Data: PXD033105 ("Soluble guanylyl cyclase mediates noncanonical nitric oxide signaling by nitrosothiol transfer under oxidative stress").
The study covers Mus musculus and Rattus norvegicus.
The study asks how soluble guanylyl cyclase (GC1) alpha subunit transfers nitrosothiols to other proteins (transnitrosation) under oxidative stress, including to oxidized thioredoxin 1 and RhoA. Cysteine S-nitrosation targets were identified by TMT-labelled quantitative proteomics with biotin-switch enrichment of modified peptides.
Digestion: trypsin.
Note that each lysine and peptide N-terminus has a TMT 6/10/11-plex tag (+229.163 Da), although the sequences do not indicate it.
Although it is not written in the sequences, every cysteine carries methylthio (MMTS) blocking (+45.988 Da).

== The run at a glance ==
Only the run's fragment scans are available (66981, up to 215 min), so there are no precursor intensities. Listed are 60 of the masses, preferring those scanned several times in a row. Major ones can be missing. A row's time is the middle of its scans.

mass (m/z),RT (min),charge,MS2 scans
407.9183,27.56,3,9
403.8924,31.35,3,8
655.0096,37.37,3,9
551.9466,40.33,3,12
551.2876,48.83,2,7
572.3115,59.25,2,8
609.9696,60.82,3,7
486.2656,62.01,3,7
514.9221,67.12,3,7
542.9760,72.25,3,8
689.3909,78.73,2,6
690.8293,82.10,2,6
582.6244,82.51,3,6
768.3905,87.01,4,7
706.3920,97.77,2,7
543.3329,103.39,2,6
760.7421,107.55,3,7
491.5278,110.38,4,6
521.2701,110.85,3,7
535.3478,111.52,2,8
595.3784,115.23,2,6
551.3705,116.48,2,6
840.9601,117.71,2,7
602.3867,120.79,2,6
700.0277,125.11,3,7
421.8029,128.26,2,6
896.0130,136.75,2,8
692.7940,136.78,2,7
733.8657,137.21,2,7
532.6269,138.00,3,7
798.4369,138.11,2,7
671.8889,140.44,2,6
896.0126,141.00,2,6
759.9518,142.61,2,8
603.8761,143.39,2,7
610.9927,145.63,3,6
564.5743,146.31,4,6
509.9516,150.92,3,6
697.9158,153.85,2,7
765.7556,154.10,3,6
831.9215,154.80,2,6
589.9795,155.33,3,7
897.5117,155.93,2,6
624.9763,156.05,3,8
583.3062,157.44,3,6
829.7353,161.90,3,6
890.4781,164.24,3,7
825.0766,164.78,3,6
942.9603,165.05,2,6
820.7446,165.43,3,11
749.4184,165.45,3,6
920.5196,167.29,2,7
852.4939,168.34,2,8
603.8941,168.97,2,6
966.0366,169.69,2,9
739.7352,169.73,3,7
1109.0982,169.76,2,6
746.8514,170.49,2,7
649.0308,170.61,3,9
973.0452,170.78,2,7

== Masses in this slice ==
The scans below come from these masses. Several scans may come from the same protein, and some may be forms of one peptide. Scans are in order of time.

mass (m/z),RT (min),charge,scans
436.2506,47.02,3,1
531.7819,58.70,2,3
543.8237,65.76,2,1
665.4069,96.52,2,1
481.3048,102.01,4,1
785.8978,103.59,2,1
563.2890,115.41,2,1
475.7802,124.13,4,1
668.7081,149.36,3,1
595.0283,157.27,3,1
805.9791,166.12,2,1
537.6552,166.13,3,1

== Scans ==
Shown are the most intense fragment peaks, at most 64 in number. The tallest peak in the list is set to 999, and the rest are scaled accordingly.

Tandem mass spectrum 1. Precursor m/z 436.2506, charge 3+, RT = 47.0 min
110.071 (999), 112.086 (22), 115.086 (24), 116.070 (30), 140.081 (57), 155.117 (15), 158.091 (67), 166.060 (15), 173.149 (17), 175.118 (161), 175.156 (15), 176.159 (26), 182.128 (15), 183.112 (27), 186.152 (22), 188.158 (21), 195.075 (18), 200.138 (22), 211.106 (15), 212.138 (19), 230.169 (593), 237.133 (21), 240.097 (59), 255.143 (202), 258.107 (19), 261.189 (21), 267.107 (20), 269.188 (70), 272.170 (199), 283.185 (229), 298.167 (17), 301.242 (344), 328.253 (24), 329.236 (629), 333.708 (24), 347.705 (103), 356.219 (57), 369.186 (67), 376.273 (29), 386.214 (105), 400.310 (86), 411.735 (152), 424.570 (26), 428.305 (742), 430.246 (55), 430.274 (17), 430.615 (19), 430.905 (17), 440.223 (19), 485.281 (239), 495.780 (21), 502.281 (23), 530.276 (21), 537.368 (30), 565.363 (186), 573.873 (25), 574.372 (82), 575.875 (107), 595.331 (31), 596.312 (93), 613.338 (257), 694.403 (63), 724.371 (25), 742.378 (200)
Top hit: VVHEQVNPR
P(correct): 99%
Lower-ranked matches: none
From: DNA topoisomerase 2-alpha (Top2a, P41516, Rattus norvegicus)
Fragment assignments: 110.071 = H immonium, 112.086 = R-NH3 immonium, 158.091 = y1-NH3, 175.118 = y1, 230.169 = intact tag, 237.133 = internal VH, 240.097 = internal EQ-H2O, 255.143 = y2-NH3, 258.107 = internal EQ, 267.107 = internal HE, 272.170 = y2, 283.185 = b3++, 301.242 = a1, 329.236 = b1, 347.705 = b4++, 369.186 = y3-NH3, 386.214 = y3, 400.310 = a2, 411.735 = b5++, 428.305 = b2, 430.246 = p-H2O+++, 440.223 = y7++, 485.281 = y4, 537.368 = a3, 565.363 = b3, 596.312 = y5-NH3, 613.338 = y5, 694.403 = b4, 724.371 = y6-H2O, 742.378 = y6

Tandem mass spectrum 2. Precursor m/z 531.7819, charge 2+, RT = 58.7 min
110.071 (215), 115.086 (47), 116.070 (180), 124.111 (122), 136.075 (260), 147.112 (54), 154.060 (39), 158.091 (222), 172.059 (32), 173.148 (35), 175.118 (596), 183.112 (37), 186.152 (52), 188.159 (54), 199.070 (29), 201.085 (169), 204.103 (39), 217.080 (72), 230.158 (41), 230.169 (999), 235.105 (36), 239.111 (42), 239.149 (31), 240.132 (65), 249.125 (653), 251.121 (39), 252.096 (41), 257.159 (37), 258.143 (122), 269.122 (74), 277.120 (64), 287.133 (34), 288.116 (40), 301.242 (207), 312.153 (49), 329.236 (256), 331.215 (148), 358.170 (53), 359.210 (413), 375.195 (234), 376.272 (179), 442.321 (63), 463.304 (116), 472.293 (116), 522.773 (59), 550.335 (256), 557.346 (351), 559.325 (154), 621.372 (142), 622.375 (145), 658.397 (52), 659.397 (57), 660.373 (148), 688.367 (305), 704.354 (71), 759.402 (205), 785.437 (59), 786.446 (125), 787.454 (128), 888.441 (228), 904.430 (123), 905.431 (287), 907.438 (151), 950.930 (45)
Top hit: ELSEAER
P(correct): 95%
Lower-ranked matches: none
From: Elongation factor 1-gamma (Tut1, A0A8I6ADU1, Rattus norvegicus) (or a close relative)
Fragment assignments: 158.091 = y1-NH3, 175.118 = y1, 230.169 = intact tag, 287.133 = y2-NH3, 288.116 = internal SEA, 331.215 = a1, 358.170 = y3-NH3, 359.210 = b1, 375.195 = y3, 472.293 = b2, 522.773 = p-H2O++, 559.325 = b3, 660.373 = a4, 688.367 = b4, 704.354 = y6, 759.402 = b5, 888.441 = b6

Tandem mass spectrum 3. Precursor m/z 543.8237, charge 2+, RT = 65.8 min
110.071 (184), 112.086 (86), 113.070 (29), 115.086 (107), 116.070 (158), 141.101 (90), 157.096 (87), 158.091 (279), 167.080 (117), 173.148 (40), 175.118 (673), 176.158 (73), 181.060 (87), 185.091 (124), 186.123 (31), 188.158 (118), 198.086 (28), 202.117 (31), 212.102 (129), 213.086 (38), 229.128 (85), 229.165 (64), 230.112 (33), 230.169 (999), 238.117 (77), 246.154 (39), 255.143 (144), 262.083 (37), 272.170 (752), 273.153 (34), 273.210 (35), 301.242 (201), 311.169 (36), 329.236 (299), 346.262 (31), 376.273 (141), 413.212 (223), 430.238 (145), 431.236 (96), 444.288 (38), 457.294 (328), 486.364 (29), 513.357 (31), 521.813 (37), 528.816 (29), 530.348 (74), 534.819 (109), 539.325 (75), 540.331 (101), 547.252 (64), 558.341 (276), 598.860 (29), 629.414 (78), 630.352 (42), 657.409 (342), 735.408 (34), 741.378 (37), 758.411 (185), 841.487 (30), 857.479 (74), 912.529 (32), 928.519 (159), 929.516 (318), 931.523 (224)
Top hit: VQTVPSAR
P(correct): 99%
Lower-ranked matches: none
From: Elongation factor 1-gamma (Tut1, A0A8I6ADU1, Rattus norvegicus)
Fragment assignments: 112.086 = R-NH3 immonium, 158.091 = y1-NH3, 175.118 = y1, 229.128 = y2-NH3, 230.169 = intact tag, 246.154 = y2, 301.242 = a1, 329.236 = b1, 413.212 = y4-NH3, 430.238 = y4, 457.294 = b2, 530.348 = a3, 534.819 = p-H2O++, 540.331 = b3-H2O, 558.341 = b3, 629.414 = a4, 630.352 = y6, 657.409 = b4, 741.378 = y7-NH3, 758.411 = y7, 841.487 = b6, 912.529 = b7

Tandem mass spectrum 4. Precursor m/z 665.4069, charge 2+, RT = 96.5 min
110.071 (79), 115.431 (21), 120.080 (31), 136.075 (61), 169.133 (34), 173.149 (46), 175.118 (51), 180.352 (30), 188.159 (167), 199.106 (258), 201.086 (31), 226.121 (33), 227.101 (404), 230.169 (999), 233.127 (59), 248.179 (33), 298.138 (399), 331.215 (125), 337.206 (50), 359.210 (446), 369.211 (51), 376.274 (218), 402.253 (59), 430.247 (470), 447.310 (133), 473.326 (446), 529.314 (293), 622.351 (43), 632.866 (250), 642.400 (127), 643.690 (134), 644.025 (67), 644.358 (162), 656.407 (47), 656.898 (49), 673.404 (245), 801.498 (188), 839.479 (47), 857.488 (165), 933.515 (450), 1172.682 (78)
Top hit: EAVLSQPK
P(correct): 99%
Lower-ranked matches: none
From: Elongation factor 1-gamma (Tut1, A0A8I6ADU1, Rattus norvegicus)
Fragment assignments: 230.169 = intact tag, 331.215 = a1, 359.210 = b1, 376.274 = y1, 402.253 = a2, 430.247 = b2, 473.326 = y2, 529.314 = b3, 642.400 = b4, 656.407 = p-H2O++, 656.898 = p-NH3++, 801.498 = y5, 839.479 = b6-H2O, 857.488 = b6

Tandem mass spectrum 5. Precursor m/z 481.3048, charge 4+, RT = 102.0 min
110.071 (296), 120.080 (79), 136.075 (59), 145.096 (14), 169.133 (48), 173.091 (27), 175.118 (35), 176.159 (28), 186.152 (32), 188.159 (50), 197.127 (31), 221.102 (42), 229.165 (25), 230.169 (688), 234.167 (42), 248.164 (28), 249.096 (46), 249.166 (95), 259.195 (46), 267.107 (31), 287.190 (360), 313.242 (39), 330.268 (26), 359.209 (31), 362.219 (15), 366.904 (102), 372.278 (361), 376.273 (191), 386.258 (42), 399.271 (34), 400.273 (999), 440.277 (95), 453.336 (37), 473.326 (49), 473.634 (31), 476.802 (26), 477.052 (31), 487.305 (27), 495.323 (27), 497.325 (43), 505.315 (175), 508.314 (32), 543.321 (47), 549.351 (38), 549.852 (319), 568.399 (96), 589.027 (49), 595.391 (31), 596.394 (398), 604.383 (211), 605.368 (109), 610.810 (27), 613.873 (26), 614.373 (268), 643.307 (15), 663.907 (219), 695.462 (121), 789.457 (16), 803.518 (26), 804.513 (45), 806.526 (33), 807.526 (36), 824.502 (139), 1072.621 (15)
Top hit: GIPVVEHKVEK
P(correct): 99%
Lower-ranked matches: none
From: DNA topoisomerase 2-alpha (Top2a, P41516, Rattus norvegicus) (or a close relative)
Fragment assignments: 110.071 = H immonium, 169.133 = internal PV-CO, 197.127 = internal PV, 230.169 = intact tag, 249.096 = internal EH-H2O, 259.195 = a1, 267.107 = internal EH, 287.190 = b1, 366.904 = y5+++, 372.278 = a2, 376.273 = y1, 400.273 = b2, 440.277 = b8+++, 476.802 = p-H2O++++, 477.052 = p-NH3++++, 487.305 = y2-H2O, 495.323 = internal HK, 497.325 = b3, 505.315 = y2, 508.314 = y9+++, 549.852 = y5++, 568.399 = a4, 596.394 = b4, 604.383 = y3, 605.368 = y6-H2O++, 614.373 = y6++, 663.907 = y7++, 695.462 = b5, 824.502 = b6

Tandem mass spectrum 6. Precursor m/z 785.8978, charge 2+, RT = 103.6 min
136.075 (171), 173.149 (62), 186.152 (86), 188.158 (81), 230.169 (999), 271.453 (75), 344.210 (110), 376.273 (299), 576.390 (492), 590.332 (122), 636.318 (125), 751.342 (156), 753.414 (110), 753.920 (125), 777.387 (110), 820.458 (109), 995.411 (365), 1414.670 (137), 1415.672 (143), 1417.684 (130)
Top hit: NYEDEDSLK
P(correct): 99%
Lower-ranked matches: none
From: DNA topoisomerase 2-alpha (Top2a, P41516, Rattus norvegicus)
Fragment assignments: 136.075 = Y immonium, 230.169 = intact tag, 344.210 = b1, 376.273 = y1, 576.390 = y3, 636.318 = b3, 751.342 = b4, 777.387 = p-NH3++, 820.458 = y5, 995.411 = b6

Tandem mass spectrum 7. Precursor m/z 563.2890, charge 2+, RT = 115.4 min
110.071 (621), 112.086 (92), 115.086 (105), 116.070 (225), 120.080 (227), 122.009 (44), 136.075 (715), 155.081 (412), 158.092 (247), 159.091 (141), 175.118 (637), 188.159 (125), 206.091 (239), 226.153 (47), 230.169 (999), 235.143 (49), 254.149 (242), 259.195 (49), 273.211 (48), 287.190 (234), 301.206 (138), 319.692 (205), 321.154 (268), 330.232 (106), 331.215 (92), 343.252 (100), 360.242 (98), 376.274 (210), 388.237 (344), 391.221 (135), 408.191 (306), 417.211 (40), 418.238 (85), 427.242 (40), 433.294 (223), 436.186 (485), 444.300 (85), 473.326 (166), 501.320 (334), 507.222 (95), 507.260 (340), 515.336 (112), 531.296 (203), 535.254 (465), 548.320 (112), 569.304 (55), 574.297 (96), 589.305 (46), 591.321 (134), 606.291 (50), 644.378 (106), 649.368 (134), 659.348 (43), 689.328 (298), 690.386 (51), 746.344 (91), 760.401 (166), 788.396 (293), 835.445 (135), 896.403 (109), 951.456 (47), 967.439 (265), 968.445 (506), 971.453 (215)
Top hit: GCVPGVYR
P(correct): 99%
Lower-ranked matches: none
From: Elongation factor 1-gamma (Tut1, A0A8I6ADU1, Rattus norvegicus)
Fragment assignments: 112.086 = R-NH3 immonium, 136.075 = Y immonium, 158.092 = y1-NH3, 175.118 = y1, 230.169 = intact tag, 254.149 = internal VPG, 259.195 = a1, 287.190 = b1, 321.154 = y2-NH3, 408.191 = a2, 417.211 = internal PGVY, 436.186 = b2, 507.260 = a3, 535.254 = b3, 574.297 = y5-NH3, 591.321 = y5, 689.328 = b5, 690.386 = y6, 760.401 = a6, 788.396 = b6, 951.456 = b7

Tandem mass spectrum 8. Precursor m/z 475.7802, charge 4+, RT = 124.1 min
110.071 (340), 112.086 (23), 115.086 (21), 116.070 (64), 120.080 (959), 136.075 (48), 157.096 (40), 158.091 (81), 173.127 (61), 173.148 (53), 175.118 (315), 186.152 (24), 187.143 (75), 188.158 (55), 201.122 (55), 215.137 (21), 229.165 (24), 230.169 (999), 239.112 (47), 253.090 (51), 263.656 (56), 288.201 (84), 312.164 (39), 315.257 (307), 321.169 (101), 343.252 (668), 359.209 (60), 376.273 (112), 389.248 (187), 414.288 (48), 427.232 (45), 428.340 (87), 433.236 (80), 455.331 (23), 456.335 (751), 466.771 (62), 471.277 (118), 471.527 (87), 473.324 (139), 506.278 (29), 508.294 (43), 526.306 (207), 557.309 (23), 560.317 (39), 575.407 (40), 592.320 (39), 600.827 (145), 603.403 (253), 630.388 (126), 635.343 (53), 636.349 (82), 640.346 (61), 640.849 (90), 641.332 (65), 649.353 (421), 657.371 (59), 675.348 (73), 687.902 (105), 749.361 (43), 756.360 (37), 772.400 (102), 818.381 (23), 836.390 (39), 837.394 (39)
Top hit: LLFPSKDDHTLR
P(correct): 99%
Lower-ranked matches: none
From: DNA topoisomerase 2-alpha (Top2a, P41516, Rattus norvegicus)
Fragment assignments: 110.071 = H immonium, 112.086 = R-NH3 immonium, 120.080 = F immonium, 158.091 = y1-NH3, 175.118 = y1, 187.143 = internal TL-CO, 215.137 = internal TL, 230.169 = intact tag, 239.112 = internal HT, 253.090 = internal DH, 263.656 = y4++, 288.201 = y2, 312.164 = y5-H2O++, 315.257 = a1, 321.169 = y5++, 343.252 = b1, 389.248 = y3, 428.340 = a2, 433.236 = y9+++, 456.335 = b2, 471.277 = p-H2O++++, 471.527 = p-NH3++++, 508.294 = y4-H2O, 526.306 = y4, 557.309 = y7++, 560.317 = internal SKD, 575.407 = a3, 600.827 = y8++, 603.403 = b3, 630.388 = b7++, 640.346 = y9-H2O++, 640.849 = y9-H2O++ M+1, 641.332 = y5, 649.353 = y9++, 657.371 = internal PSKD, 675.348 = internal SKDD, 687.902 = b8++, 756.360 = y6, 772.400 = internal PSKDD

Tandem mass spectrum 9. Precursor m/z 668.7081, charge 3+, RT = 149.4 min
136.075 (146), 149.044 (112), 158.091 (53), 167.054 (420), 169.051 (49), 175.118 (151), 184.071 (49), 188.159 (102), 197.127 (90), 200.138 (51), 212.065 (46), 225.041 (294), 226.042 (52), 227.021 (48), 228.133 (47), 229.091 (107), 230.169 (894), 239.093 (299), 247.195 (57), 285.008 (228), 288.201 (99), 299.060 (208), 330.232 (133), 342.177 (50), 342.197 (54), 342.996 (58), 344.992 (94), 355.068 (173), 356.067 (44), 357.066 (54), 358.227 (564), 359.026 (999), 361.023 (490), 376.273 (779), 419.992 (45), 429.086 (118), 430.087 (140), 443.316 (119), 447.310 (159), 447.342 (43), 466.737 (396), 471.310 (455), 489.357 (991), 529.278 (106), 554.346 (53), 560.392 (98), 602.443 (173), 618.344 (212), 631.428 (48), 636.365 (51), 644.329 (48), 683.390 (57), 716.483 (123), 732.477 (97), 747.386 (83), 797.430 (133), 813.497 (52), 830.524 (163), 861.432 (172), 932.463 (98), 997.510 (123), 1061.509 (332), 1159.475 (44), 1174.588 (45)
Top hit: QIM(ox)ENAEINNIIK
P(correct): 99%
Lower-ranked matches: none
From: DNA topoisomerase 2-alpha (Top2a, P41516, Rattus norvegicus) (or a close relative)
Fragment assignments: 230.169 = intact tag, 330.232 = a1, 342.177 = internal INN, 358.227 = b1, 376.273 = y1, 443.316 = a2, 471.310 = b2, 489.357 = y2, 554.346 = b3-CH4SO, 602.443 = y3, 618.344 = b3, 683.390 = b4-CH4SO, 716.483 = y4, 747.386 = b4, 797.430 = b5-CH4SO, 813.497 = y5-NH3, 830.524 = y5, 861.432 = b5, 932.463 = b6, 997.510 = b7-CH4SO, 1061.509 = b7, 1174.588 = b8

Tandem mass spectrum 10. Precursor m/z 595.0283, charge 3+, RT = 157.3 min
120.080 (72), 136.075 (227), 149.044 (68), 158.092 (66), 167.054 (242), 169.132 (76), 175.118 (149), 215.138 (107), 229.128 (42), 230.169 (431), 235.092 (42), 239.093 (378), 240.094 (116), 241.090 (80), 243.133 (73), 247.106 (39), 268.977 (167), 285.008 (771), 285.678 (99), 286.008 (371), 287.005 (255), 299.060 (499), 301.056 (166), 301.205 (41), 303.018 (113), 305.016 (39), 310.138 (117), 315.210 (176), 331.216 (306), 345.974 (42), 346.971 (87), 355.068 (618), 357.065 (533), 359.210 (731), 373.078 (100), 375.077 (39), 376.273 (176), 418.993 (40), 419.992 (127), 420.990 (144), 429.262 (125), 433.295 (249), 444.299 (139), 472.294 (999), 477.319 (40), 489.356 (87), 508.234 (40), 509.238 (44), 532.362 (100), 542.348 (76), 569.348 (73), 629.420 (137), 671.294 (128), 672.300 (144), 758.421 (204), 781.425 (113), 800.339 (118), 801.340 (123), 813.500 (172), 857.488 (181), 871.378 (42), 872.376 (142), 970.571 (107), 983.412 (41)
Top hit: AQISEVLPSPVGK
P(correct): 99%
Lower-ranked matches: none
From: DNA topoisomerase 2-alpha (Top2a, P41516, Rattus norvegicus)
Fragment assignments: 230.169 = intact tag, 301.205 = b1, 315.210 = y4++, 376.273 = y1, 429.262 = b2, 433.295 = y2, 532.362 = y3, 542.348 = b3, 629.420 = y4, 758.421 = b5, 813.500 = y6, 857.488 = b6, 970.571 = b7
Apparently also in the isolation window: ELPPDQAEYCIAR, 3+, precursor 593.96. Ions: 175.118 = y1, 472.294 = b2, 508.234 = y4, 569.348 = b3, 671.294 = y5, 781.425 = b5, 800.339 = y6, 871.378 = y7

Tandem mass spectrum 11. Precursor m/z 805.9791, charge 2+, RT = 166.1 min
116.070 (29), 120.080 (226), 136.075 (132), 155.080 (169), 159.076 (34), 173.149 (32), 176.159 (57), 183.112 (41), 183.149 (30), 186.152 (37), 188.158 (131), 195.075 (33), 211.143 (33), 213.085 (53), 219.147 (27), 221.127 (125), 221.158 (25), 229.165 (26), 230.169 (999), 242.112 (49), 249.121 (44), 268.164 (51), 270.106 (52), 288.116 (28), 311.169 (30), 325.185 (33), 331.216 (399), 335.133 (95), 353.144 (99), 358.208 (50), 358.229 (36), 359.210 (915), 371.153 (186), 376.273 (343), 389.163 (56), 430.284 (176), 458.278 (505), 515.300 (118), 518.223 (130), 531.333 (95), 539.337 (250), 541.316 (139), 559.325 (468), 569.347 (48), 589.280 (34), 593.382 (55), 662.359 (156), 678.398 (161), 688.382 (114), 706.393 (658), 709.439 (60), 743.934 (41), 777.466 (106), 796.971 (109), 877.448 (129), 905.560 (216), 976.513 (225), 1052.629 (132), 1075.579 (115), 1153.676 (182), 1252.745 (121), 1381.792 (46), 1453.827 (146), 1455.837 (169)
Top hit: EVTFVPGLYK
P(correct): 99%
Lower-ranked matches: none
From: DNA topoisomerase 2-alpha (Top2a, P41516, Rattus norvegicus) (or a close relative)
Fragment assignments: 120.080 = F immonium, 136.075 = Y immonium, 155.080 = internal PG, 221.127 = internal TF-CO, 230.169 = intact tag, 249.121 = internal TF, 268.164 = internal PGL, 331.216 = a1, 359.210 = b1, 376.273 = y1, 430.284 = a2, 458.278 = b2, 531.333 = a3, 539.337 = y2, 541.316 = b3-H2O, 559.325 = b3, 678.398 = a4, 688.382 = b4-H2O, 706.393 = b4, 709.439 = y4, 796.971 = p-H2O++, 905.560 = y6, 1052.629 = y7, 1153.676 = y8, 1252.745 = y9

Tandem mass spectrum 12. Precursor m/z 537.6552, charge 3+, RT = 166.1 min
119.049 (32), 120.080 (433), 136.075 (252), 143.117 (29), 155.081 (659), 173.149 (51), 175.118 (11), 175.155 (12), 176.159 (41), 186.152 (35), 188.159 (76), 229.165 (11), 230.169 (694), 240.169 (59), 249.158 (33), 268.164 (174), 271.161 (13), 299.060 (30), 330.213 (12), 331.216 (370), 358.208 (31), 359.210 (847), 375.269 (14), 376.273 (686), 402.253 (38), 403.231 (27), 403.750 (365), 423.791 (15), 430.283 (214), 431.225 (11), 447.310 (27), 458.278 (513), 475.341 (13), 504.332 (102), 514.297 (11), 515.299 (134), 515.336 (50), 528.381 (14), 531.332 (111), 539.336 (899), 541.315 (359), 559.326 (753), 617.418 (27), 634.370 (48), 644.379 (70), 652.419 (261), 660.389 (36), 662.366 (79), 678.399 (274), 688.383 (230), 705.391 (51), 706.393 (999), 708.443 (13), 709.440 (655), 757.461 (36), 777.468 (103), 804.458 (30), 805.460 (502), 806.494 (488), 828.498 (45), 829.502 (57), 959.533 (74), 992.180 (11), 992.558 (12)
The same neutral mass as scan 11, at another charge and at about the same time. Recurring here: scan 11's b1, b2, b3, b4, y1, y2 and y4.
Top hit: EVTFVPGLYK
P(correct): 99%
Lower-ranked matches: none
From: DNA topoisomerase 2-alpha (Top2a, P41516, Rattus norvegicus) (or a close relative)
Fragment assignments: 120.080 = F immonium, 136.075 = Y immonium, 155.081 = internal PG, 230.169 = intact tag, 268.164 = internal PGL, 331.216 = a1, 359.210 = b1, 376.273 = y1, 403.750 = y5++, 430.283 = a2, 431.225 = internal PGLY, 458.278 = b2, 531.332 = a3, 539.336 = y2, 541.315 = b3-H2O, 559.326 = b3, 652.419 = y3, 678.399 = a4, 688.383 = b4-H2O, 706.393 = b4, 709.440 = y4, 777.468 = a5, 805.460 = b5, 806.494 = y5, 959.533 = b7

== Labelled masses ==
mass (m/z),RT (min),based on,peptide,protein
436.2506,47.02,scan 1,VVHEQVNPR,Top2a
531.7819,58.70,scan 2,ELSEAER,Tut1 (or a close relative)
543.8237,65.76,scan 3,VQTVPSAR,Tut1
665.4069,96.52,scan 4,EAVLSQPK,Tut1
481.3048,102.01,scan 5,GIPVVEHKVEK,Top2a (or a close relative)
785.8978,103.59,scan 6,NYEDEDSLK,Top2a
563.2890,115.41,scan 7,GCVPGVYR,Tut1
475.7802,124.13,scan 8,LLFPSKDDHTLR,Top2a
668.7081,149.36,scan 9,QIM(ox)ENAEINNIIK,Top2a (or a close relative)
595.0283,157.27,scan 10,AQISEVLPSPVGK,Top2a
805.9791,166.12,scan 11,EVTFVPGLYK,Top2a (or a close relative)
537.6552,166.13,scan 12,EVTFVPGLYK,Top2a (or a close relative)

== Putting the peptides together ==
- Scans 1, 5, 6, 8, 9, 10, 11 and 12: 7 peptides of DNA topoisomerase 2-alpha (Top2a, P41516, Rattus norvegicus). These scans cover residues 73-82, 122-132, 286-294, 498-510, 519-527, 814-825 and 1202-1214 of its 1526 residues. 3 of the peptides could also come from a close relative.
- Scans 2, 3, 4 and 7: 4 peptides of Elongation factor 1-gamma (Tut1, A0A8I6ADU1, Rattus norvegicus). These scans cover residues 36-43, 101-107 and 281-296 of its 1217 residues. 1 of the peptides could also come from a close relative.